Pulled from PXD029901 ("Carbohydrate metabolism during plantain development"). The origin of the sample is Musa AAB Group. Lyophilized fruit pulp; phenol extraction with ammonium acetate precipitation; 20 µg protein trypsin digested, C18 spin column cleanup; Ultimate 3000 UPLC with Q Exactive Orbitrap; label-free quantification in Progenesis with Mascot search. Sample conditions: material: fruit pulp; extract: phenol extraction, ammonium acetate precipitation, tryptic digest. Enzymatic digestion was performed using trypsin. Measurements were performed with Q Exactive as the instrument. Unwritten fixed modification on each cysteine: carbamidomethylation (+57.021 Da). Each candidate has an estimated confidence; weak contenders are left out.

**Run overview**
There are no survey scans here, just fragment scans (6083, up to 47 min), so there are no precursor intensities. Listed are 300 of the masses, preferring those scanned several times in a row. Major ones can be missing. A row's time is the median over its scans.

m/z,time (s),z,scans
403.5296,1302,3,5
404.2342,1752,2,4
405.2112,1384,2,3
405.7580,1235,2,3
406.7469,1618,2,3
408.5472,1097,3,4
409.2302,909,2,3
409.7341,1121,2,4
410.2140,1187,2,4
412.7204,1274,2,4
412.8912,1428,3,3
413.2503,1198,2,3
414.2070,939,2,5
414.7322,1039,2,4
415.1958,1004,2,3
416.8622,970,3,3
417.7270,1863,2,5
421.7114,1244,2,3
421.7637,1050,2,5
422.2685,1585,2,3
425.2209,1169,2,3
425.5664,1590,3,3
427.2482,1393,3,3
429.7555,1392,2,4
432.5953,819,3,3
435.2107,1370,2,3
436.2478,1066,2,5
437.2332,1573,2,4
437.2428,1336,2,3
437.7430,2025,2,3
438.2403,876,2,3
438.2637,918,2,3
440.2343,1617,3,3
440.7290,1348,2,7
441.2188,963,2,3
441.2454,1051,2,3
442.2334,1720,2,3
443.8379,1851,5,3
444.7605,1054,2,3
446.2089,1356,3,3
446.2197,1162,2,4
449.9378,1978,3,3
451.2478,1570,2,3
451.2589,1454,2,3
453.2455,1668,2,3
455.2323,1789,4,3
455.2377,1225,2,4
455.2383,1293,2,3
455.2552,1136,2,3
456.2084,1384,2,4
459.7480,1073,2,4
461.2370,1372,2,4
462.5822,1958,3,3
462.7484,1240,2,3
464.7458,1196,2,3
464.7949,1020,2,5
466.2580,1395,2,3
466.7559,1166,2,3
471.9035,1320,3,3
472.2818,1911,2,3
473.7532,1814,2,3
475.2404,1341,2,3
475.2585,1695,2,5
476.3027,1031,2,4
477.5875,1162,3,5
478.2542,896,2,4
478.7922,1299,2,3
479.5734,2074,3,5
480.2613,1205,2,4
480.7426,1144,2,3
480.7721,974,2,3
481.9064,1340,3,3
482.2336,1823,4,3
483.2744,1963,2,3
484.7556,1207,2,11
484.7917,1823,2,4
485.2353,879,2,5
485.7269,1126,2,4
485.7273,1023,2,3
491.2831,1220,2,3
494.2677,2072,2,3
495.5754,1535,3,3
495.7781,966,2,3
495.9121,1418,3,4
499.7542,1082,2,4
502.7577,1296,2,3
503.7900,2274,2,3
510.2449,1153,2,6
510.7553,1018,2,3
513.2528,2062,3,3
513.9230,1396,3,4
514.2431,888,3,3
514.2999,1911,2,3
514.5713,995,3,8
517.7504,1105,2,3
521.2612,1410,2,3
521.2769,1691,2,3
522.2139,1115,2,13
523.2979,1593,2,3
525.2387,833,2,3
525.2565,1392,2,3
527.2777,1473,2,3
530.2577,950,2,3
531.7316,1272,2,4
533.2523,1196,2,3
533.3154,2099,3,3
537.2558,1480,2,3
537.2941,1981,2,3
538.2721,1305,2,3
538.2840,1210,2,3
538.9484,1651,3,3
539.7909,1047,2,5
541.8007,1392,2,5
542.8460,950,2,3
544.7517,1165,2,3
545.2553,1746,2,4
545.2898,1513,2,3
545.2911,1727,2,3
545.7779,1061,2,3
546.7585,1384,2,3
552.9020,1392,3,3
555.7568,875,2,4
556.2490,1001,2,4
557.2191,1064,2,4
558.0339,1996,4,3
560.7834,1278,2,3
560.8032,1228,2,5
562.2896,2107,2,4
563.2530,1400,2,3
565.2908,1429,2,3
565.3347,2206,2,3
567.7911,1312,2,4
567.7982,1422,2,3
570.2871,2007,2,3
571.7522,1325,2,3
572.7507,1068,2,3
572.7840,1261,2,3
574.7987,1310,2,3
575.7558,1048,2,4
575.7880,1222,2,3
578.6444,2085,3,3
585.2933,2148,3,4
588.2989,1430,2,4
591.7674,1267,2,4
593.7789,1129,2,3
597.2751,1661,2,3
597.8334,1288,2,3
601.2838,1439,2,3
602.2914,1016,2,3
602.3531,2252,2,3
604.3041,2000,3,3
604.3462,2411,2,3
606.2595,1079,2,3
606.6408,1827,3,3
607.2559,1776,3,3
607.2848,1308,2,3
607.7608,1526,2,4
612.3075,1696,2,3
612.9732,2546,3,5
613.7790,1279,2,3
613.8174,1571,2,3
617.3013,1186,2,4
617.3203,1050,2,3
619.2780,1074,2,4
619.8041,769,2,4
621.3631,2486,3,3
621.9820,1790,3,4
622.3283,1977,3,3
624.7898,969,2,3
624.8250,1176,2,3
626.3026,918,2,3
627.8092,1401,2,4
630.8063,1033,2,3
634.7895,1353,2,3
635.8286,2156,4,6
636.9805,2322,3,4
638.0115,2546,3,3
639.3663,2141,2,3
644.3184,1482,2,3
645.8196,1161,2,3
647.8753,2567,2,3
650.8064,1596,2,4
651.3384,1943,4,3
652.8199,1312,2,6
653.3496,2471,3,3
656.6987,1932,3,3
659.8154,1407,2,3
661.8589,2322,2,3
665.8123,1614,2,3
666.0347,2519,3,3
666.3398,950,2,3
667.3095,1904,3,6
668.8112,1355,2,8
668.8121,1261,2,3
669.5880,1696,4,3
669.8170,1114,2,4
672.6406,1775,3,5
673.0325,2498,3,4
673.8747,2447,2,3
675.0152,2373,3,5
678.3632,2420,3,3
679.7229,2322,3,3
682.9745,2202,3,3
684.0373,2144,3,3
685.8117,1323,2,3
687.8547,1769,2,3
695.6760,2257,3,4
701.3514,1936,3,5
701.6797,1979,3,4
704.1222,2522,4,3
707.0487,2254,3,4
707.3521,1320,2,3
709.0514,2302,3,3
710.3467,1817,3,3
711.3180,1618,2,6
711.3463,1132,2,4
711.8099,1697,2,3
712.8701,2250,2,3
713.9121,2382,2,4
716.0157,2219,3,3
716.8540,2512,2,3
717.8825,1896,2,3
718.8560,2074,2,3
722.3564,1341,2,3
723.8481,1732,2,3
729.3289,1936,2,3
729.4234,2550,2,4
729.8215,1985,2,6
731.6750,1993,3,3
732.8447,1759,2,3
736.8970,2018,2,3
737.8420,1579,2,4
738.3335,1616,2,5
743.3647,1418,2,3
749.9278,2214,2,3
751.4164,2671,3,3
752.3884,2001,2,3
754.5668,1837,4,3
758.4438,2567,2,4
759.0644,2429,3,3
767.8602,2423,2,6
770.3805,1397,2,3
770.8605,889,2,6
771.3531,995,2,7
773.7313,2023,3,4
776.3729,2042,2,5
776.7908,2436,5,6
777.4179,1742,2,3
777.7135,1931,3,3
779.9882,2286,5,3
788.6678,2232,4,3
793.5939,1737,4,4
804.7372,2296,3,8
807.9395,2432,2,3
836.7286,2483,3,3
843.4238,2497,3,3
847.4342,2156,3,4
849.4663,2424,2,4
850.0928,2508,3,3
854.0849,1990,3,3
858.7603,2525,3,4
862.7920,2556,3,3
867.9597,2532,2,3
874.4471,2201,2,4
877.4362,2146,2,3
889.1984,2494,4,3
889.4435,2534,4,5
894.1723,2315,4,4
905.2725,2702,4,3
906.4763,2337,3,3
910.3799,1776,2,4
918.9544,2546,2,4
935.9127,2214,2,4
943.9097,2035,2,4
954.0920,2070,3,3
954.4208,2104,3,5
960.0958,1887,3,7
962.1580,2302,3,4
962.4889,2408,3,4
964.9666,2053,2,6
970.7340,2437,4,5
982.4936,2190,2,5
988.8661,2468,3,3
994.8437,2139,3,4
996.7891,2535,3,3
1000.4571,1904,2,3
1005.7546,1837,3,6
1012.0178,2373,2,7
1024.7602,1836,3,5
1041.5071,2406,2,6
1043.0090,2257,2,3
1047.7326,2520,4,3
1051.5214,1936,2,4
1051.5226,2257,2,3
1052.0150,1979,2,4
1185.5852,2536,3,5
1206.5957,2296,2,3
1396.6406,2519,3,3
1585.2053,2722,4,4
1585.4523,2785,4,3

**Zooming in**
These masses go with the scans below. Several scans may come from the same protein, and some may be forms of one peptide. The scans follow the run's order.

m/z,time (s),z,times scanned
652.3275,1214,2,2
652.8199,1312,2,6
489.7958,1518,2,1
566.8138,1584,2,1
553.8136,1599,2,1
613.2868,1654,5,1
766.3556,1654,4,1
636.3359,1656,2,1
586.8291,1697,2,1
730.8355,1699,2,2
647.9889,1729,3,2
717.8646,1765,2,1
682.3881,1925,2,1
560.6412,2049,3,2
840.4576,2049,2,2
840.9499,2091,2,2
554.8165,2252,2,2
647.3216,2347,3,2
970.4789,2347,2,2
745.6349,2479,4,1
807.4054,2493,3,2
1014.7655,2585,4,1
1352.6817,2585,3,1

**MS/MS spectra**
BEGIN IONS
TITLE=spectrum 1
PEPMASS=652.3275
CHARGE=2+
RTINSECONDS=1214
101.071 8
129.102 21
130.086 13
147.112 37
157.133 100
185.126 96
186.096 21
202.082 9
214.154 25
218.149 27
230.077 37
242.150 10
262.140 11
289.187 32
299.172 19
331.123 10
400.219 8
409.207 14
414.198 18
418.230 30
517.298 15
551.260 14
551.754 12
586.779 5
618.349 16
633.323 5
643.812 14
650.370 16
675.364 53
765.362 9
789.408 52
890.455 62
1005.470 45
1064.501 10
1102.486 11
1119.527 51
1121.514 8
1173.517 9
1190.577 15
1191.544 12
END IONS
Suggested sequence: LANDTNGTVEAAK
How sure: 99%
From: (wild Malaysian banana) hypothetical protein (GSMUA_78010.1, A0A804I604, Musa acuminata)
What each peak is:
129.102  y1-18
130.086  y1-17
147.112  y1
157.133  a2
185.126  b2
202.082  int(ND-28)
218.149  y2
230.077  int(ND)
289.187  y3
299.172  b3
331.123  int(NDT)
400.219  y4-18
414.198  b4
418.230  y4
517.298  y5
551.260  y11-18^2
551.754  y11-17^2
586.779  y12-18^2
618.349  y6
643.812  precursor-17^2
675.364  y7
789.408  y8
890.455  y9
1005.470  y10
1102.486  y11-17
1119.527  y11
1190.577  y12

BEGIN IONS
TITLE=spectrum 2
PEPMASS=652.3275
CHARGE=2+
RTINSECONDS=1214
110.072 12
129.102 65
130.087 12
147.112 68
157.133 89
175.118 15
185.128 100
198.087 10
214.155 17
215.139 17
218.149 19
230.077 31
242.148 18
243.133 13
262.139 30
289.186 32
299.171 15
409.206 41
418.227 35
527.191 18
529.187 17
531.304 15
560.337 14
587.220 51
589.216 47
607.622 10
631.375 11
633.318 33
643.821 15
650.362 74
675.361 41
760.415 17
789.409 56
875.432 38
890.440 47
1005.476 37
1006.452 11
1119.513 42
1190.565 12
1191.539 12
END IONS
The same precursor as scan 1 and at about the same time. The peaks in common include that scan's y3, y4, y7, y8, y9, y10, y11 and y12.
Suggested sequence: LANDTNGTVEAAK
How sure: 99%
From: (wild Malaysian banana) hypothetical protein (GSMUA_78010.1, A0A804I604, Musa acuminata)
What each peak is:
129.102  y1-18
130.087  y1-17
147.112  y1
157.133  a2
185.128  b2
218.149  y2
230.077  int(ND)
289.186  y3
299.171  b3
418.227  y4
643.821  precursor-17^2
675.361  y7
789.409  y8
890.440  y9
1005.476  y10
1119.513  y11
1190.565  y12

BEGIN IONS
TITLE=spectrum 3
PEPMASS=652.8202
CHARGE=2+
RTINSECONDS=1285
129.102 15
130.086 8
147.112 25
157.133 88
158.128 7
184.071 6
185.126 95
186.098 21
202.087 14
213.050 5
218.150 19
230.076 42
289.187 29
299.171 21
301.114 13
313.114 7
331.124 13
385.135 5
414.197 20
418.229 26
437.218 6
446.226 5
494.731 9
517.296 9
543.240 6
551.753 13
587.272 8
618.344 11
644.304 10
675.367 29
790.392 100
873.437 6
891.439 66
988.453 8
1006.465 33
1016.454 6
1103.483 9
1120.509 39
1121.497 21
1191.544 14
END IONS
Against scan 1, this peptide measures about 0.99 Da heavier. The peaks in common include that scan's b4, y1, y2, y3, y4, y5, y6 and y7. Moved by the same mass: that scan's y8 to 790.392, y9 to 891.439, y10 to 1006.465, y11 to 1120.509, y12 to 1191.544.
Suggested sequence: LANDTN(deam)GTVEAAK
How sure: 99%
From: (wild Malaysian banana) hypothetical protein (GSMUA_78010.1, A0A804I604, Musa acuminata)
What each peak is:
129.102  y1-18
130.086  y1-17
147.112  y1
157.133  a2
185.126  b2
218.150  y2
230.076  int(ND)
289.187  y3
299.171  b3
301.114  int(AND)
313.114  int(NDT-18)
331.124  int(NDT)
414.197  b4
418.229  y4
437.218  y9-18^2
446.226  y9^2
494.731  y10-18^2
517.296  y5
551.753  y11-18^2
587.272  y12-18^2
618.344  y6
644.304  precursor-17^2
675.367  y7
790.392  y8
873.437  y9-18
891.439  y9
988.453  y10-18
1006.465  y10
1016.454  b10
1103.483  y11-17
1120.509  y11
1191.544  y12

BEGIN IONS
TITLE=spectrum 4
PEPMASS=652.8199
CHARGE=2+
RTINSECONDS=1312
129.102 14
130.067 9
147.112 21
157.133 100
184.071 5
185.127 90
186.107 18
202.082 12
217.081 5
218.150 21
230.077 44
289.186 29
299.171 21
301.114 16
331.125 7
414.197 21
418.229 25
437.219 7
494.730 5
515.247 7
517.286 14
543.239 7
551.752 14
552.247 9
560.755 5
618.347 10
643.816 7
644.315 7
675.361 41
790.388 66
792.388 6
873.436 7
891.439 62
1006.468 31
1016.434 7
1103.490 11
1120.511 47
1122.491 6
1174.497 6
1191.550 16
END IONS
Same precursor as scan 3 and at about the same time. Recurring here: that scan's y4, y6, y7, y8, y9, y10, y11 and y12.
Suggested sequence: LANDTN(deam)GTVEAAK
How sure: 99%
From: (wild Malaysian banana) hypothetical protein (GSMUA_78010.1, A0A804I604, Musa acuminata)
What each peak is:
129.102  y1-18
147.112  y1
157.133  a2
185.127  b2
202.082  int(ND-28)
217.081  int(DT)
218.150  y2
230.077  int(ND)
289.186  y3
299.171  b3
301.114  int(AND)
331.125  int(NDT)
414.197  b4
418.229  y4
437.219  y9-18^2
494.730  y10-18^2
515.247  b5
551.752  y11-18^2
552.247  y11-17^2
560.755  y11^2
618.347  y6
643.816  precursor-18^2
644.315  precursor-18^2 M+1
675.361  y7
790.388  y8
873.436  y9-18
891.439  y9
1006.468  y10
1103.490  y11-17
1120.511  y11
1191.550  y12

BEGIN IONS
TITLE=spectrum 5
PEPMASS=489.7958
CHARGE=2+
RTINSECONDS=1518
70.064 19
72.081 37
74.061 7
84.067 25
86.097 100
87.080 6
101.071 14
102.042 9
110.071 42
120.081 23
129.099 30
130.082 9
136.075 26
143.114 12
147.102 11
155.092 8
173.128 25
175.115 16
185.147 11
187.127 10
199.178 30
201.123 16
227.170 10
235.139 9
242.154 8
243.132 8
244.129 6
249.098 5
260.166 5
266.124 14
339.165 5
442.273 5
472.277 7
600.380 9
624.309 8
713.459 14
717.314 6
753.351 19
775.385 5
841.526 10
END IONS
Suggested sequence: HQILGLAAR
How sure: 90%
From: soluble epoxide hydrolase (GSMUA_193210.1, A0A804IG54, Musa acuminata)
What each peak is:
86.097  imm(L/I)
101.071  imm(Q)
110.071  imm(H)
249.098  b2-17
266.124  b2
600.380  y6
713.459  y7
841.526  y8

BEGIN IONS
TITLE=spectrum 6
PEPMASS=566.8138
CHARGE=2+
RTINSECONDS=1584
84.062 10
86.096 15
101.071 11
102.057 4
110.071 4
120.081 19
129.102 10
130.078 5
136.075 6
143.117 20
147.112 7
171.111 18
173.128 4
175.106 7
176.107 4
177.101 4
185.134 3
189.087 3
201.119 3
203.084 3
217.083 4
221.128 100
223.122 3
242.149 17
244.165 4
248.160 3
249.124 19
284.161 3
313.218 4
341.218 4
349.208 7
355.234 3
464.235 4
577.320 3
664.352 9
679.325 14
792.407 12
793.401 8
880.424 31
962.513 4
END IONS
Suggested sequence: AVAVLGSSDSVK
How sure: 90%
From: a variant or close relative of Superoxide dismutase [Cu-Zn] (GSMUA_59570.1, A0A804HZ51, Musa acuminata)
What each peak is:
86.096  imm(L/I)
129.102  y1-18
143.117  a2
147.112  y1
171.111  b2
242.149  b3
341.218  b4
679.325  y7
792.407  y8
962.513  y10

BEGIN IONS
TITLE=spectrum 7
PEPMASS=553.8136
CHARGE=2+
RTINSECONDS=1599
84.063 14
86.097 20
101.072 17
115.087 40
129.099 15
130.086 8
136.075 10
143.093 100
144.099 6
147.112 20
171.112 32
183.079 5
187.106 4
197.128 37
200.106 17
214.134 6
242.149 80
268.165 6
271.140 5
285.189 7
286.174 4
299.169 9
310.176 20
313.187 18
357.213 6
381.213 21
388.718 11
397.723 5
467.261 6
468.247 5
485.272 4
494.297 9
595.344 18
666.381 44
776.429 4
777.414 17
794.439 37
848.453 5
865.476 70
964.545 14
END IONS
Suggested sequence: AAVAQATLAYK
How sure: 99%
From: (wild Malaysian banana) hypothetical protein (GSMUA_78010.1, A0A804I604, Musa acuminata)
What each peak is:
86.097  imm(L/I)
115.087  a2
130.086  y1-17
136.075  imm(Y)
147.112  y1
171.112  int(AV)
242.149  b3
268.165  int(ATL-18)
271.140  int(AQA)
286.174  int(ATL)
299.169  int(VAQ)
310.176  y2
313.187  b4
357.213  int(ATLA)
381.213  y3
388.718  y7-18^2
397.723  y7^2
494.297  y4
595.344  y5
666.381  y6
776.429  y7-18
777.414  y7-17
794.439  y7
848.453  y8-17
865.476  y8
964.545  y9

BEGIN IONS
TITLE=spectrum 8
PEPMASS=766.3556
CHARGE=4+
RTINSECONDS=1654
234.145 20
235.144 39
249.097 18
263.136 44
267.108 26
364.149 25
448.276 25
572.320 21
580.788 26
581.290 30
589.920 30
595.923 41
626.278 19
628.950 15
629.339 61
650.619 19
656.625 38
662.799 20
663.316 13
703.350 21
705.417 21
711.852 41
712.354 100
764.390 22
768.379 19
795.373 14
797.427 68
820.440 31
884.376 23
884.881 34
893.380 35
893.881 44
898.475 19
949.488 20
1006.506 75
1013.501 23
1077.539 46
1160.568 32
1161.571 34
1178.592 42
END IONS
Suggested sequence: EHGAPEDDNRHAGDLGNVTAGEDGTVTISK
How sure: 90%
From: Superoxide dismutase [Cu-Zn] (GSMUA_59570.1, A0A804HZ51, Musa acuminata)
What each peak is:
234.145  y2
249.097  b2-18
267.108  b2
448.276  y4
580.788  y12-18^2
581.290  y12-17^2
595.923  b17^3
628.950  b18^3
705.417  y7
820.440  y8
884.376  b17-18^2
884.881  b17-18^2 M+1
893.380  b17^2
893.881  b17^2 M+1
949.488  y9
1006.506  y10
1077.539  y11
1160.568  y12-18
1161.571  y12-17
1178.592  y12

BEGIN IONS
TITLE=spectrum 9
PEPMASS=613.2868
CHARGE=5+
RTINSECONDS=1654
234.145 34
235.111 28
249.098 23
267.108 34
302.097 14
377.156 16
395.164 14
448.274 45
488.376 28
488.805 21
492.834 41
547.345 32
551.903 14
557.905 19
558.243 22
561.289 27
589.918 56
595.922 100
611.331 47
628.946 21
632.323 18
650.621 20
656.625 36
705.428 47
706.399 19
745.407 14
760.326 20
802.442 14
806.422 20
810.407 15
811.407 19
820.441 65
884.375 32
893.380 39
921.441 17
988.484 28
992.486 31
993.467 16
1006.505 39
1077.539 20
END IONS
The same neutral mass as scan 8, at another charge and at about the same time. Shared peaks include scan 8's b17^2, b17^3, b18^3, y2, y4, y8, y10 and y11.
Suggested sequence: EHGAPEDDNRHAGDLGNVTAGEDGTVTISK
How sure: 90%
From: Superoxide dismutase [Cu-Zn] (GSMUA_59570.1, A0A804HZ51, Musa acuminata)
What each peak is:
234.145  y2
249.098  b2-18
267.108  b2
302.097  int(GED)
377.156  b4-18
395.164  b4
448.274  y4
547.345  y5
557.905  b16^3
558.243  b16^3 M+1
595.922  b17^3
628.946  b18^3
820.441  y8
884.375  b17-18^2
893.380  b17^2
988.484  y10-18
1006.505  y10
1077.539  y11

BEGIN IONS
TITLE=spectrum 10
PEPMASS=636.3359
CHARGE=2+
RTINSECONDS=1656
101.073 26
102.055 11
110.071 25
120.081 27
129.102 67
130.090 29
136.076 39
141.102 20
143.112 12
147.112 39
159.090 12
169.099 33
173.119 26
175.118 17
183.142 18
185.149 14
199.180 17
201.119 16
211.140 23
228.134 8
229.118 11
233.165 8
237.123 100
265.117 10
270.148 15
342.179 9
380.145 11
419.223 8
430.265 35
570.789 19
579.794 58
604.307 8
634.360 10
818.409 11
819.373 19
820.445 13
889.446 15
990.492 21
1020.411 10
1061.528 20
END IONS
Suggested sequence: IPATAECVPSVK
How sure: 99%
From: (wild Malaysian banana) hypothetical protein (GSMUA_78010.1, A0A804I604, Musa acuminata)
What each peak is:
102.055  imm(E)
129.102  y1-18
147.112  y1
430.265  y4
570.789  y11-18^2
579.794  y11^2
818.409  y7
889.446  y8
990.492  y9
1061.528  y10

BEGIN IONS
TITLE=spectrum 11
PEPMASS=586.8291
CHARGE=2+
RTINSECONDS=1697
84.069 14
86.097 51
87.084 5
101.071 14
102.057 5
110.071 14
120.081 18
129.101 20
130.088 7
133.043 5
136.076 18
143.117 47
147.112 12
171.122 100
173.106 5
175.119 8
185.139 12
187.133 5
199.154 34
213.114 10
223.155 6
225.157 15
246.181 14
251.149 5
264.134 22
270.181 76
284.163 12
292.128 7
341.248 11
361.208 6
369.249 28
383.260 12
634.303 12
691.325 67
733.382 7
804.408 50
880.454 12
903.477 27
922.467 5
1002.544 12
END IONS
Suggested sequence: AVVVLGGSEDVK
How sure: 99%
From: Superoxide dismutase [Cu-Zn] (GSMUA_59570.1, A0A804HZ51, Musa acuminata)
What each peak is:
86.097  imm(L/I)
129.101  y1-18
130.088  y1-17
143.117  a2
147.112  y1
246.181  y2
270.181  b3
361.208  y3
369.249  b4
634.303  y6
691.325  y7
804.408  y8
903.477  y9
1002.544  y10

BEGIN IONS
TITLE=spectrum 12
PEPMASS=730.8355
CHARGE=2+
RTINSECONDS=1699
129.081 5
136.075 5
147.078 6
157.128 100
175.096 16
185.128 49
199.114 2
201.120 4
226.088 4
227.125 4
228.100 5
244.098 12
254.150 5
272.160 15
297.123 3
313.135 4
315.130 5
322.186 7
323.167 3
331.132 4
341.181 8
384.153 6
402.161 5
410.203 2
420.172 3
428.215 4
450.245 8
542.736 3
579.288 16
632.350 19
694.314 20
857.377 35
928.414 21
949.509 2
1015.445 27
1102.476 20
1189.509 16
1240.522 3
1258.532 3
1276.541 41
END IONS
Suggested sequence: AISSSSAYDEQFR
How sure: 99%
From: (wild Malaysian banana) hypothetical protein (GSMUA_78010.1, A0A804I604, Musa acuminata)
What each peak is:
136.075  imm(Y)
185.128  b2
254.150  b3-18
272.160  b3
322.186  y2
341.181  b4-18
428.215  b5-18
450.245  y3
542.736  y9-18^2
579.288  y4
694.314  y5
857.377  y6
928.414  y7
1015.445  y8
1102.476  y9
1189.509  y10
1258.532  y11-18
1276.541  y11

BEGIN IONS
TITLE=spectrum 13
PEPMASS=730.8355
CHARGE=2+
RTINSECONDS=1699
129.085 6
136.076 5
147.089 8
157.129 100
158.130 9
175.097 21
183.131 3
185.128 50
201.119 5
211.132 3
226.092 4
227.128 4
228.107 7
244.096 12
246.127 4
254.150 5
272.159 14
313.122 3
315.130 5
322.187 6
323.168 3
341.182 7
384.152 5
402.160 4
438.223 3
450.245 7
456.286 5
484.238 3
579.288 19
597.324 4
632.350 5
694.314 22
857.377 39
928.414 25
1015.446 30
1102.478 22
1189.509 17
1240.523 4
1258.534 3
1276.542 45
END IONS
Same precursor as scan 12 and at about the same time. Recurring here: that scan's y4, y5, y6, y7, y8, y9, y10 and y11.
Suggested sequence: AISSSSAYDEQFR
How sure: 99%
From: (wild Malaysian banana) hypothetical protein (GSMUA_78010.1, A0A804I604, Musa acuminata)
What each peak is:
136.076  imm(Y)
185.128  b2
254.150  b3-18
272.159  b3
322.187  y2
341.182  b4-18
450.245  y3
579.288  y4
694.314  y5
857.377  y6
928.414  y7
1015.446  y8
1102.478  y9
1189.509  y10
1258.534  y11-18
1276.542  y11

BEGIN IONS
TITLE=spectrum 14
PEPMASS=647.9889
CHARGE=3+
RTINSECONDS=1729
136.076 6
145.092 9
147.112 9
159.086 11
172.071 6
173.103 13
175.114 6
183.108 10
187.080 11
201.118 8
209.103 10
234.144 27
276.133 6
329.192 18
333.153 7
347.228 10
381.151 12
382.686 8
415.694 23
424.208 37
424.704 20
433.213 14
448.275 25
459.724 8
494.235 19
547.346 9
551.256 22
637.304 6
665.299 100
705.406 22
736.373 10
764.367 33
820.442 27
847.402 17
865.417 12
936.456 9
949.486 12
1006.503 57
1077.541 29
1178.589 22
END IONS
Relative to scan 8, the neutral mass is about 1120.45 Da lighter. Shared peaks include that scan's y2, y4, y7, y8, y9, y10, y11 and y12. Moved by the same mass, divided by the ion's charge: scan 8's b17^2 to 333.153 (b7^2 here).
Suggested sequence: HAGDLGNVTAGEDGTVTISK
How sure: 99%
From: Superoxide dismutase [Cu-Zn] (GSMUA_59570.1, A0A804HZ51, Musa acuminata)
What each peak is:
147.112  y1
172.071  int(GN)
209.103  b2
234.144  y2
276.133  b6^2
333.153  b7^2
347.228  y3
381.151  b4
382.686  b8^2
424.208  b9-18^2
433.213  b9^2
448.275  y4
459.724  b10-18^2
494.235  b5
547.346  y5
551.256  b6
637.304  a7
665.299  b7
705.406  y7
736.373  a8
764.367  b8
820.442  y8
847.402  b9-18
865.417  b9
936.456  b10
949.486  y9
1006.503  y10
1077.541  y11
1178.589  y12

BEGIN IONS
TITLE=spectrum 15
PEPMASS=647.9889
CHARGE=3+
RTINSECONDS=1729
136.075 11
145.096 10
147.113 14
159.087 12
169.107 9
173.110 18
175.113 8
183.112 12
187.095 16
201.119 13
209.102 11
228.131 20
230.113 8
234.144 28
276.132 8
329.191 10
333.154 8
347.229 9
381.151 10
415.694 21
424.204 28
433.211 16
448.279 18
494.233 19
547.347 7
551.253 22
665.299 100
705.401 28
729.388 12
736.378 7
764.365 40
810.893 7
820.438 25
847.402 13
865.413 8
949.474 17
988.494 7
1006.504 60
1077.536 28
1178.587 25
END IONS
The same precursor as scan 14 and at about the same time. Shared peaks include scan 14's y3, y4, y5, y8, y9, y10, y11 and y12.
Suggested sequence: HAGDLGNVTAGEDGTVTISK
How sure: 99%
From: Superoxide dismutase [Cu-Zn] (GSMUA_59570.1, A0A804HZ51, Musa acuminata)
What each peak is:
147.113  y1
209.102  b2
230.113  int(TAG)
234.144  y2
276.132  b6^2
333.154  b7^2
347.229  y3
381.151  b4
424.204  b9-18^2
433.211  b9^2
448.279  y4
494.233  b5
547.347  y5
551.253  b6
665.299  b7
764.365  b8
820.438  y8
847.402  b9-18
865.413  b9
949.474  y9
988.494  y10-18
1006.504  y10
1077.536  y11
1178.587  y12

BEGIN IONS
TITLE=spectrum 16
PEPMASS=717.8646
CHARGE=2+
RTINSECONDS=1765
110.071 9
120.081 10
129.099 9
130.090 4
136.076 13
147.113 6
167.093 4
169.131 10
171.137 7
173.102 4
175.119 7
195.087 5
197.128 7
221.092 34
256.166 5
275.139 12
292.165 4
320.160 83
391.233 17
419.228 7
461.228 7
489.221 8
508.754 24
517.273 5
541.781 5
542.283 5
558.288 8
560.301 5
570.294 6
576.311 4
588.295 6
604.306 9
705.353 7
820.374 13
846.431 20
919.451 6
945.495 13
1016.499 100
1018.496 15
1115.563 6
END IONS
Suggested sequence: YGVVPVDEASATAR
How sure: 99%
From: (wild Malaysian banana) hypothetical protein (GSMUA_119420.1, A0A804IPM7, Musa acuminata)
What each peak is:
136.076  imm(Y)
175.119  y1
197.128  int(VP)
221.092  b2
256.166  int(GVV)
292.165  a3
320.160  b3
391.233  a4
419.228  b4
508.754  y10^2
558.288  y11^2
576.311  y6
705.353  y7
820.374  y8
919.451  y9
1016.499  y10
1115.563  y11

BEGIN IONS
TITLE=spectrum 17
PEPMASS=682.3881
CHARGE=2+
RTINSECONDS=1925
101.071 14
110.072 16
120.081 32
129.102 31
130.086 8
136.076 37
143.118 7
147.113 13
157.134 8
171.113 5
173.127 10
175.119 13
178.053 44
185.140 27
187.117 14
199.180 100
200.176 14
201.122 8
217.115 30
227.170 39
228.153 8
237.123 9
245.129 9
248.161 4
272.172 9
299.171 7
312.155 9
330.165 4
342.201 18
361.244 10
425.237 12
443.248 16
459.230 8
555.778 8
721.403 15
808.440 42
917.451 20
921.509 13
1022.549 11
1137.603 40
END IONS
Suggested sequence: LIDTLSSSSVLTK
How sure: 99%
From: (wild Malaysian banana) hypothetical protein (GSMUA_119420.1, A0A804IPM7, Musa acuminata)
What each peak is:
129.102  y1-18
130.086  y1-17
147.113  y1
199.180  a2
248.161  y2
312.155  int(IDT-18)
330.165  int(IDT)
342.201  b3
361.244  y3
425.237  b4-18
443.248  b4
721.403  y7
808.440  y8
1137.603  y11

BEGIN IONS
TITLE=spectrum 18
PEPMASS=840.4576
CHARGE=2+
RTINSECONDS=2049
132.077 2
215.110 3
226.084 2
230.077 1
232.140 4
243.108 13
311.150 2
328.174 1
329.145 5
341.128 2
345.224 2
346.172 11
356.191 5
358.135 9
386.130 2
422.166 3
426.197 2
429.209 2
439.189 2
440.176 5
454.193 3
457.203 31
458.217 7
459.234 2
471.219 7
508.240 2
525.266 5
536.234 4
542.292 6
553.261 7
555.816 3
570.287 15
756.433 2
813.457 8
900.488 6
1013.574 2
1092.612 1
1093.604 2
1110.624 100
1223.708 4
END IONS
Suggested sequence: VDNQIPLSGPNSIIGR
How sure: 99%
From: Superoxide dismutase [Cu-Zn] (GSMUA_59570.1, A0A804HZ51, Musa acuminata)
What each peak is:
230.077  int(DN)
232.140  y2
243.108  int(NQ)
329.145  b3
345.224  y3
356.191  int(NQI)
358.135  int(DNQ)
429.209  a4
439.189  b4-18
440.176  b4-17
457.203  b4
471.219  int(DNQI)
542.292  a5
553.261  b5-17
555.816  y11^2
570.287  b5
756.433  y7
813.457  y8
900.488  y9
1013.574  y10
1092.612  y11-18
1093.604  y11-17
1110.624  y11
1223.708  y12

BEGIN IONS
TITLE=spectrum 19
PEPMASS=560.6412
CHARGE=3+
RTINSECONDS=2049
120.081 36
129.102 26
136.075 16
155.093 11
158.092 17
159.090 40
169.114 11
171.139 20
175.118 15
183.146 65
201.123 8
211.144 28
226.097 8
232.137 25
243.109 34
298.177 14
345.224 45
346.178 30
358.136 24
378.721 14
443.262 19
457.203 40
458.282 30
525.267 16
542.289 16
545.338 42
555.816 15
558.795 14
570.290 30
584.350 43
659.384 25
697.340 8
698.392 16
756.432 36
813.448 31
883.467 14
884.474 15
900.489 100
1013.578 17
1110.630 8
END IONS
The same neutral mass as scan 18, at another charge and at about the same time. The peaks in common include scan 18's y2, y3, y7, y8, y9, y10, y11 and y11^2.
Suggested sequence: VDNQIPLSGPNSIIGR
How sure: 99%
From: Superoxide dismutase [Cu-Zn] (GSMUA_59570.1, A0A804HZ51, Musa acuminata)
What each peak is:
158.092  y1-17
175.118  y1
201.123  int(LS)
211.144  int(IP)
232.137  y2
243.109  int(NQ)
298.177  int(PLS)
345.224  y3
358.136  int(DNQ)
378.721  y7^2
457.203  b4
542.289  a5
545.338  y5
555.816  y11^2
570.290  b5
659.384  y6
756.432  y7
813.448  y8
883.467  y9-17
884.474  y9-17 M+1
900.489  y9
1013.578  y10
1110.630  y11

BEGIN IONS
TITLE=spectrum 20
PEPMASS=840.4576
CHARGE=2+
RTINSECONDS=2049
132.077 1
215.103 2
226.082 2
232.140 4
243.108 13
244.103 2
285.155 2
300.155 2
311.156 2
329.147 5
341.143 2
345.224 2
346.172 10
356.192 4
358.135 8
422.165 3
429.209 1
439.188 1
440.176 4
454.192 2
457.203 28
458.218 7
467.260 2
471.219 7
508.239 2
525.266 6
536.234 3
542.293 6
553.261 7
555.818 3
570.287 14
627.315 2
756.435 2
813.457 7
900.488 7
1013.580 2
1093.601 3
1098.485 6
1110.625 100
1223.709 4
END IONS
Same precursor as scan 18 and at about the same time. Shared peaks include that scan's y3, y7, y8, y9, y10, y11, y11^2 and y12.
Suggested sequence: VDNQIPLSGPNSIIGR
How sure: 99%
From: Superoxide dismutase [Cu-Zn] (GSMUA_59570.1, A0A804HZ51, Musa acuminata)
What each peak is:
215.103  b2
232.140  y2
243.108  int(NQ)
329.147  b3
345.224  y3
356.192  int(NQI)
358.135  int(DNQ)
429.209  a4
439.188  b4-18
440.176  b4-17
457.203  b4
471.219  int(DNQI)
542.293  a5
553.261  b5-17
555.818  y11^2
570.287  b5
756.435  y7
813.457  y8
900.488  y9
1013.580  y10
1093.601  y11-17
1110.625  y11
1223.709  y12

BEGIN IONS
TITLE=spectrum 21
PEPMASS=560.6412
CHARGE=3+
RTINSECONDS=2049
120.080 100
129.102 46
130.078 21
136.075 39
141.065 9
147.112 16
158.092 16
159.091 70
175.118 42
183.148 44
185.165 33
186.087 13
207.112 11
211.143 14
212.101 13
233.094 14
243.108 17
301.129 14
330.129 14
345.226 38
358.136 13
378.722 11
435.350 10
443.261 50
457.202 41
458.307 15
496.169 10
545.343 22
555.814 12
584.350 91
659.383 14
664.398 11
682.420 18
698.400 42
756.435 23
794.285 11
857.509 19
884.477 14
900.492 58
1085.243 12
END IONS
The same precursor as scan 19 and at about the same time. Recurring here: scan 19's y1, y3, y5, y6, y7, y7^2, y9 and y11^2.
Suggested sequence: VDNQIPLSGPNSIIGR
How sure: 99%
From: Superoxide dismutase [Cu-Zn] (GSMUA_59570.1, A0A804HZ51, Musa acuminata)
What each peak is:
158.092  y1-17
175.118  y1
345.226  y3
358.136  int(DNQ)
378.722  y7^2
457.202  b4
458.307  y4
545.343  y5
555.814  y11^2
659.383  y6
756.435  y7
900.492  y9

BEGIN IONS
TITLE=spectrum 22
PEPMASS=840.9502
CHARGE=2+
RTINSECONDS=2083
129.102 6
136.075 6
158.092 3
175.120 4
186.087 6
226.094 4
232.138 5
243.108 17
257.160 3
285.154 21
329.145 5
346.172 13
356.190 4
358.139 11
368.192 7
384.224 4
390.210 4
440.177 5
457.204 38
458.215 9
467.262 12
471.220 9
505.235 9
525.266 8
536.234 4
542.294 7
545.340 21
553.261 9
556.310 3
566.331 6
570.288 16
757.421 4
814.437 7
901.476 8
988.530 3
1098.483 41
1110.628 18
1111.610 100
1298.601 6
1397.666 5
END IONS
Compared with scan 19, the neutral mass is about 0.98 Da heavier. The peaks in common include scan 19's b4, b5, y1, y2 and y5. Moved by the same mass, divided by the ion's charge: that scan's y7 to 757.421, y8 to 814.437, y9 to 901.476, y11 to 1111.610, y11^2 to 556.310.
Suggested sequence: VDNQIPLSGPN(deam)SIIGR
How sure: 98%
From: Superoxide dismutase [Cu-Zn] (GSMUA_59570.1, A0A804HZ51, Musa acuminata)
What each peak is:
158.092  y1-17
175.120  y1
232.138  y2
243.108  int(NQ)
329.145  b3
356.190  int(NQI)
440.177  b4-17
457.204  b4
471.220  int(DNQI)
542.294  a5
545.340  y5
553.261  b5-17
556.310  y11^2
570.288  b5
757.421  y7
814.437  y8
901.476  y9
1111.610  y11

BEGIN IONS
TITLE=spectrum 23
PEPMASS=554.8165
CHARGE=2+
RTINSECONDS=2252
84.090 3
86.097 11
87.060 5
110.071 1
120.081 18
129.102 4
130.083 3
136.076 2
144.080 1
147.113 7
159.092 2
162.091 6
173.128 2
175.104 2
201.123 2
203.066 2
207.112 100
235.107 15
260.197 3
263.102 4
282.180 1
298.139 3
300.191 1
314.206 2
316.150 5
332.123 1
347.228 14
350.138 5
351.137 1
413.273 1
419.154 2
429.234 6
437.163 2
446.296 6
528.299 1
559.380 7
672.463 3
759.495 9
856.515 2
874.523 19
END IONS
Suggested sequence: SFDSLLVSLK
How sure: 99%
From: (wild Malaysian banana) hypothetical protein (GSMUA_78010.1, A0A804I604, Musa acuminata)
What each peak is:
86.097  imm(L/I)
120.081  imm(F)
129.102  y1-18
147.113  y1
173.128  int(SL-28)
201.123  int(SL)
203.066  int(DS)
207.112  a2
235.107  b2
260.197  y2
263.102  int(FD)
282.180  int(LVS-18)
298.139  int(DSL-18)
300.191  int(LVS)
314.206  int(SLL)
316.150  int(DSL)
332.123  b3-18
347.228  y3
350.138  b3
413.273  int(SLLV)
419.154  b4-18
429.234  int(DSLL)
437.163  b4
446.296  y4
559.380  y5
672.463  y6
759.495  y7
856.515  y8-18
874.523  y8

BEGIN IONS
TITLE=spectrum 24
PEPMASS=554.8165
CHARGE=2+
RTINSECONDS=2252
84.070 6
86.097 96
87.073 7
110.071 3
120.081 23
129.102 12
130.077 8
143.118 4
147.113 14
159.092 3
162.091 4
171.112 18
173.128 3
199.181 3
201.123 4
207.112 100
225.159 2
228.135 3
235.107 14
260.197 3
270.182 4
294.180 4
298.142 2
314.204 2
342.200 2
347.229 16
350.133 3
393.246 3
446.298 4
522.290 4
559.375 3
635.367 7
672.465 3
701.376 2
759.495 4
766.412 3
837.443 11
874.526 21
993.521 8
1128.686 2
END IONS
The same precursor as scan 23 and at about the same time. The peaks in common include that scan's y1, y2, y3, y4, y5, y6, y7 and y8.
Suggested sequence: SFDSLLVSLK
How sure: 99%
From: (wild Malaysian banana) hypothetical protein (GSMUA_78010.1, A0A804I604, Musa acuminata)
What each peak is:
86.097  imm(L/I)
120.081  imm(F)
129.102  y1-18
147.113  y1
173.128  int(SL-28)
201.123  int(SL)
207.112  a2
235.107  b2
260.197  y2
347.229  y3
350.133  b3
446.298  y4
559.375  y5
672.465  y6
759.495  y7
874.526  y8

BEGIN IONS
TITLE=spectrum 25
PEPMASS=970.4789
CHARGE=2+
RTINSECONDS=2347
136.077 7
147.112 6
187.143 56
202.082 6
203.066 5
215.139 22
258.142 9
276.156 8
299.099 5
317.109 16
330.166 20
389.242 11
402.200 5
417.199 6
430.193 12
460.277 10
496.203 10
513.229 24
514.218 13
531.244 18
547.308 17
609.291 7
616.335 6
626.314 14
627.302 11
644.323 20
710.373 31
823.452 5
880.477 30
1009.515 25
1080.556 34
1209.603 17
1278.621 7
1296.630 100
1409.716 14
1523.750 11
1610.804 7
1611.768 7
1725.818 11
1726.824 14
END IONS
Suggested sequence: TIDSNISEAEGIYSALEK
How sure: 99%
From: (wild Malaysian banana) hypothetical protein (GSMUA_78010.1, A0A804I604, Musa acuminata)
What each peak is:
136.077  imm(Y)
147.112  y1
187.143  a2
202.082  int(SN)
203.066  int(DS)
215.139  b2
258.142  y2-18
276.156  y2
299.099  int(DSN-18)
317.109  int(DSN)
330.166  b3
389.242  y3
402.200  int(SNIS)
417.199  b4
430.193  int(IDSN)
460.277  y4
513.229  b5-18
514.218  b5-17
531.244  b5
547.308  y5
626.314  b6-18
627.302  b6-17
644.323  b6
710.373  y6
823.452  y7
880.477  y8
1009.515  y9
1080.556  y10
1209.603  y11
1278.621  y12-18
1296.630  y12
1409.716  y13
1523.750  y14
1610.804  y15
1725.818  y16
1726.824  y16 M+1

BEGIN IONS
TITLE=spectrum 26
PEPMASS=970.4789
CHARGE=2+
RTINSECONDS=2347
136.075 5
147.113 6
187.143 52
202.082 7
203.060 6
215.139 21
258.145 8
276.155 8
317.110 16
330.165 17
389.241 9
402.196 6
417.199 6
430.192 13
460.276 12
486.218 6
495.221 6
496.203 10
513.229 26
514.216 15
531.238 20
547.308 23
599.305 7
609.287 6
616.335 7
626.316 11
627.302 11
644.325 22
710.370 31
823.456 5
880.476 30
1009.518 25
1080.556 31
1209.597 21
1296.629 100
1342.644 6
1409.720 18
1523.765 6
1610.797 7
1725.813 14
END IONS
The same precursor as scan 25 and at about the same time. Recurring here: scan 25's y9, y10, y11, y12, y13, y14, y15 and y16.
Suggested sequence: TIDSNISEAEGIYSALEK
How sure: 99%
From: (wild Malaysian banana) hypothetical protein (GSMUA_78010.1, A0A804I604, Musa acuminata)
What each peak is:
136.075  imm(Y)
147.113  y1
187.143  a2
202.082  int(SN)
215.139  b2
258.145  y2-18
276.155  y2
317.110  int(DSN)
330.165  b3
389.241  y3
402.196  int(SNIS)
417.199  b4
430.192  int(IDSN)
460.276  y4
513.229  b5-18
514.216  b5-17
531.238  b5
547.308  y5
626.316  b6-18
627.302  b6-17
644.325  b6
710.370  y6
823.456  y7
880.476  y8
1009.518  y9
1080.556  y10
1209.597  y11
1296.629  y12
1409.720  y13
1523.765  y14
1610.797  y15
1725.813  y16

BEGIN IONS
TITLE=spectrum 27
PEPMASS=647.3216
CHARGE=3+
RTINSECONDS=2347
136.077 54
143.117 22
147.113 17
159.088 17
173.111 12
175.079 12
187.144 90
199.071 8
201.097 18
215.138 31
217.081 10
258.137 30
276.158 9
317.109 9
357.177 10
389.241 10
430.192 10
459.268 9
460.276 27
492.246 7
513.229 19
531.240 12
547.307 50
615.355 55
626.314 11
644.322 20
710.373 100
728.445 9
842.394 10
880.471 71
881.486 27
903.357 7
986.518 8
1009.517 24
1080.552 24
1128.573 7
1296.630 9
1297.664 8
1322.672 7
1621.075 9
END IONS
Same neutral mass as scan 25, in a different charge state and at about the same time. Recurring here: that scan's y3, y4, y5, y6, y8, y9, y10 and y12.
Suggested sequence: TIDSNISEAEGIYSALEK
How sure: 99%
From: (wild Malaysian banana) hypothetical protein (GSMUA_78010.1, A0A804I604, Musa acuminata)
What each peak is:
136.077  imm(Y)
147.113  y1
187.144  a2
199.071  int(SE-18)
215.138  b2
217.081  int(SE)
276.158  y2
317.109  int(DSN)
389.241  y3
430.192  int(IDSN)
460.276  y4
513.229  b5-18
531.240  b5
547.307  y5
626.314  b6-18
644.322  b6
710.373  y6
842.394  b8-18
880.471  y8
1009.517  y9
1080.552  y10
1296.630  y12

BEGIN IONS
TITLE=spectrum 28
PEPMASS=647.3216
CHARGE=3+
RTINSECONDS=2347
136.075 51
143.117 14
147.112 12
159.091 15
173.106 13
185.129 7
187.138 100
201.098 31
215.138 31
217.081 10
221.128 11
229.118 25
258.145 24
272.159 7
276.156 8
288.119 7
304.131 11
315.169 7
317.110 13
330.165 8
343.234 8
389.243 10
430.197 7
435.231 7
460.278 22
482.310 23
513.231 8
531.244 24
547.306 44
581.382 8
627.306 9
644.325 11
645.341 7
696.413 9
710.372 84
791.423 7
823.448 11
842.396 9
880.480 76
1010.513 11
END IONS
The same precursor as scan 27 and at about the same time. The peaks in common include that scan's b6, y1, y2, y3, y4, y5, y6 and y8.
Suggested sequence: TIDSNISEAEGIYSALEK
How sure: 99%
From: (wild Malaysian banana) hypothetical protein (GSMUA_78010.1, A0A804I604, Musa acuminata)
What each peak is:
136.075  imm(Y)
147.112  y1
185.129  int(AL)
215.138  b2
217.081  int(SE)
229.118  int(ID)
258.145  y2-18
272.159  int(SAL)
276.156  y2
288.119  int(SEA)
315.169  int(SNI)
317.110  int(DSN)
330.165  b3
389.243  y3
460.278  y4
513.231  b5-18
531.244  b5
547.306  y5
627.306  b6-17
644.325  b6
710.372  y6
823.448  y7
842.396  b8-18
880.480  y8

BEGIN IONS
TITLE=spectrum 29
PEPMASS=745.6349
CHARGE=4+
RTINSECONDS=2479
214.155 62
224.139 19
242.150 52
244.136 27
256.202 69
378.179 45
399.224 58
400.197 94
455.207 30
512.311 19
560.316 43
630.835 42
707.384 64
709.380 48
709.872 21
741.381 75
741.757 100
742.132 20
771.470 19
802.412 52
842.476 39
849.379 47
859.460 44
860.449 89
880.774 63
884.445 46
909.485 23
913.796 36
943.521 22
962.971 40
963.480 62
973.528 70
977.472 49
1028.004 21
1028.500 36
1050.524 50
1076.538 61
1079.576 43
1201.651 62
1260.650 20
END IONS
Suggested sequence: QLVTAGKDIESAYWELVVKDIQDACK
How sure: 90%
From: (wild Malaysian banana) hypothetical protein (GSMUA_78010.1, A0A804I604, Musa acuminata)
What each peak is:
214.155  a2
224.139  b2-18
242.150  b2
378.179  y3
709.380  y12^2
741.381  precursor-17^4
802.412  y13^2
849.379  y7
962.971  y16^2
963.480  y16^2 M+1
977.472  y8
1076.538  y9

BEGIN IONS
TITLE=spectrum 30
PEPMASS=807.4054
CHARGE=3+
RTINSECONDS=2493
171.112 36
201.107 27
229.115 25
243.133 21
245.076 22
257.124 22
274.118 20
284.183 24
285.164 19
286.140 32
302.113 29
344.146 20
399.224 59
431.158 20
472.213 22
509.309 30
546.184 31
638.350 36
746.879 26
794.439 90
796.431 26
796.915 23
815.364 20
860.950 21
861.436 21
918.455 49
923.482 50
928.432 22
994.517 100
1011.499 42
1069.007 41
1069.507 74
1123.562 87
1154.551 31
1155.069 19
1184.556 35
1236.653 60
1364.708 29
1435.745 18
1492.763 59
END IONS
Suggested sequence: LGIDWDEVGAQLEAEGVESFKK
How sure: 99%
From: (wild Malaysian banana) hypothetical protein (GSMUA_78010.1, A0A804I604, Musa acuminata)
What each peak is:
171.112  b2
243.133  int(LE)
245.076  int(DE)
257.124  int(GAQ)
274.118  int(DW-28)
286.140  int(GID)
302.113  int(DW)
344.146  int(DEV)
399.224  b4
431.158  int(WDE)
509.309  y4
546.184  int(DWDE)
638.350  y5
746.879  y14^2
794.439  y7
796.431  y15^2
860.950  y16^2
918.455  y17^2
923.482  y8
928.432  b8
994.517  y9
1011.499  y18^2
1069.007  y19^2
1069.507  y19^2 M+1
1123.562  y10
1184.556  b11
1236.653  y11
1364.708  y12
1435.745  y13
1492.763  y14

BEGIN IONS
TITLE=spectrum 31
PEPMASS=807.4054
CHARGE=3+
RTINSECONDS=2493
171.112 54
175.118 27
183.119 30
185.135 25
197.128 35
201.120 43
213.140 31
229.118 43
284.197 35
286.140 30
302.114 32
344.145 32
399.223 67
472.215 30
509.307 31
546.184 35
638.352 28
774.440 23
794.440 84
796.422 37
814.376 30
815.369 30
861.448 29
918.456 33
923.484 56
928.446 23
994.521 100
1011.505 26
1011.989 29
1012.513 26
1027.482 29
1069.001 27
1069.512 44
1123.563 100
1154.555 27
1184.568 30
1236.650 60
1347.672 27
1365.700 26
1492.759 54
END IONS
The same precursor as scan 30 and at about the same time. Recurring here: that scan's y9, y10, y11, y14, y15^2, y17^2, y18^2 and y19^2.
Suggested sequence: LGIDWDEVGAQLEAEGVESFKK
How sure: 99%
From: (wild Malaysian banana) hypothetical protein (GSMUA_78010.1, A0A804I604, Musa acuminata)
What each peak is:
171.112  b2
229.118  int(ID)
284.197  b3
286.140  int(GID)
302.114  int(DW)
344.145  int(DEV)
399.223  b4
509.307  y4
546.184  int(DWDE)
638.352  y5
794.440  y7
796.422  y15^2
918.456  y17^2
923.484  y8
928.446  b8
994.521  y9
1011.505  y18^2
1069.001  y19^2
1123.563  y10
1184.568  b11
1236.650  y11
1347.672  y12-17
1492.759  y14

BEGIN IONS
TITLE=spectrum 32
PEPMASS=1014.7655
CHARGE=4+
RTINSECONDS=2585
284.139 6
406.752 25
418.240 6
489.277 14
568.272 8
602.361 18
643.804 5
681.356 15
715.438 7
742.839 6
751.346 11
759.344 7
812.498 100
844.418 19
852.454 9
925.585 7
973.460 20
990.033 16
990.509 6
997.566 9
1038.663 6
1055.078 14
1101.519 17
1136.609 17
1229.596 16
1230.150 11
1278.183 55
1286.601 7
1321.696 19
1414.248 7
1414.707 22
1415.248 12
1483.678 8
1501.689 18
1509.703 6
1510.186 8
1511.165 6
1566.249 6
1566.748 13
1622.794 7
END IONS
Suggested sequence: TTLHDLYEQQGQSPWYDNLCRPVTDLLPLIASGVR
How sure: 99%
From: (wild Malaysian banana) hypothetical protein (GSMUA_78010.1, A0A804I604, Musa acuminata)
What each peak is:
284.139  int(PW)
406.752  y8^2
418.240  y4
489.277  y5
568.272  b5
602.361  y6
643.804  b11^2
681.356  b6
715.438  y7
742.839  b13-17^2
751.346  b13^2
812.498  y8
844.418  b7
852.454  y22^3
925.585  y9
973.460  b8
997.566  y18^2
1038.663  y10
1055.078  y19^2
1101.519  b9
1136.609  y20^2
1278.183  y22^2
1286.601  b11
1321.696  y23^2
1483.678  b13-18
1501.689  b13
1509.703  b25^2

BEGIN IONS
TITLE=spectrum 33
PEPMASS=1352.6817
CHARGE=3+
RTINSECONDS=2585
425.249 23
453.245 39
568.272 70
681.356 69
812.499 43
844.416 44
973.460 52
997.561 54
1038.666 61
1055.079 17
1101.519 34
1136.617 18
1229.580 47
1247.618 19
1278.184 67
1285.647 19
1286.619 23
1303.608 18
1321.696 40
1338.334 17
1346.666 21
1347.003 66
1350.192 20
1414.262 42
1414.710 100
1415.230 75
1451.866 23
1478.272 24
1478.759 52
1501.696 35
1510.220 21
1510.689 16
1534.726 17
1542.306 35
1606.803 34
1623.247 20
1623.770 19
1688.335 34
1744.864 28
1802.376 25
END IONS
Same neutral mass as scan 32, in a different charge state and at about the same time. Shared peaks include that scan's b13, y8, y10, y18^2, y19^2, y20^2, y22^2 and y23^2.
Suggested sequence: TTLHDLYEQQGQSPWYDNLCRPVTDLLPLIASGVR
How sure: 90%
From: (wild Malaysian banana) hypothetical protein (GSMUA_78010.1, A0A804I604, Musa acuminata)
What each peak is:
425.249  a4
453.245  b4
568.272  b5
681.356  b6
812.499  y8
844.416  b7
973.460  b8
997.561  y18^2
1038.666  y10
1055.079  y19^2
1101.519  b9
1136.617  y20^2
1229.580  b10
1247.618  y32^3
1278.184  y22^2
1286.619  b11
1303.608  b21^2
1321.696  y23^2
1346.666  precursor-18^3
1347.003  precursor-17^3
1478.272  y26^2
1501.696  b13
1542.306  y27^2
1606.803  y28^2
1688.335  y29^2
1744.864  y30^2
1802.376  y31^2

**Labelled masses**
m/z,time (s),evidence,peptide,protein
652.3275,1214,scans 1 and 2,LANDTNGTVEAAK,(wild Malaysian banana) hypothetical protein (A0A804I604)
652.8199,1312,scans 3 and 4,LANDTN(deam)GTVEAAK,(wild Malaysian banana) hypothetical protein (A0A804I604)
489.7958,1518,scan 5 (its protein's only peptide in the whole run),HQILGLAAR,soluble epoxide hydrolase (A0A804IG54) (rests on one peptide)
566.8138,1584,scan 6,AVAVLGSSDSVK,a variant or close relative of Superoxide dismutase [Cu-Zn] (A0A804HZ51)
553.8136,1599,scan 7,AAVAQATLAYK,(wild Malaysian banana) hypothetical protein (A0A804I604)
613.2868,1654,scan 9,EHGAPEDDNRHAGDLGNVTAGEDGTVTISK,Superoxide dismutase [Cu-Zn] (A0A804HZ51)
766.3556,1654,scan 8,EHGAPEDDNRHAGDLGNVTAGEDGTVTISK,Superoxide dismutase [Cu-Zn] (A0A804HZ51)
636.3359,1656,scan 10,IPATAECVPSVK,(wild Malaysian banana) hypothetical protein (A0A804I604)
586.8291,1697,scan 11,AVVVLGGSEDVK,Superoxide dismutase [Cu-Zn] (A0A804HZ51)
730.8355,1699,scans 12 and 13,AISSSSAYDEQFR,(wild Malaysian banana) hypothetical protein (A0A804I604)
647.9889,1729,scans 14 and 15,HAGDLGNVTAGEDGTVTISK,Superoxide dismutase [Cu-Zn] (A0A804HZ51)
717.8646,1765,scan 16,YGVVPVDEASATAR,(wild Malaysian banana) hypothetical protein (A0A804IPM7)
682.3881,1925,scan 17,LIDTLSSSSVLTK,(wild Malaysian banana) hypothetical protein (A0A804IPM7)
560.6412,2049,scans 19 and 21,VDNQIPLSGPNSIIGR,Superoxide dismutase [Cu-Zn] (A0A804HZ51)
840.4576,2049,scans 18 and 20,VDNQIPLSGPNSIIGR,Superoxide dismutase [Cu-Zn] (A0A804HZ51)
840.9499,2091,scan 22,VDNQIPLSGPN(deam)SIIGR,Superoxide dismutase [Cu-Zn] (A0A804HZ51)
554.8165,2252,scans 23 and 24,SFDSLLVSLK,(wild Malaysian banana) hypothetical protein (A0A804I604)
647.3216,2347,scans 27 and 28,TIDSNISEAEGIYSALEK,(wild Malaysian banana) hypothetical protein (A0A804I604)
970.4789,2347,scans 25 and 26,TIDSNISEAEGIYSALEK,(wild Malaysian banana) hypothetical protein (A0A804I604)
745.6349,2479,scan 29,QLVTAGKDIESAYWELVVKDIQDACK,(wild Malaysian banana) hypothetical protein (A0A804I604)
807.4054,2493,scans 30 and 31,LGIDWDEVGAQLEAEGVESFKK,(wild Malaysian banana) hypothetical protein (A0A804I604)
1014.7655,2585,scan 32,TTLHDLYEQQGQSPWYDNLCRPVTDLLPLIASGVR,(wild Malaysian banana) hypothetical protein (A0A804I604)
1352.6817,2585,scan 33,TTLHDLYEQQGQSPWYDNLCRPVTDLLPLIASGVR,(wild Malaysian banana) hypothetical protein (A0A804I604)

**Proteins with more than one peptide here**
- Scans 1, 2, 3, 4, 7, 10, 12, 13, 23, 24, 25, 26, 27, 28, 29, 30, 31, 32 and 33: 9 peptides of (wild Malaysian banana) hypothetical protein (GSMUA_78010.1, A0A804I604, Musa acuminata). These scans cover residues 75-109, 121-159, 183-195, 210-221, 297-307 and 378-427 of its 438 residues.
- Scans 6, 8, 9, 11, 14, 15, 18, 19, 20, 21 and 22: 5 peptides of Superoxide dismutase [Cu-Zn] (GSMUA_59570.1, A0A804HZ51, Musa acuminata) or of its close relatives.
- Scans 16 and 17: 2 peptides of (wild Malaysian banana) hypothetical protein (GSMUA_119420.1, A0A804IPM7, Musa acuminata). These scans cover residues 62-74 and 76-89 of its 176 residues.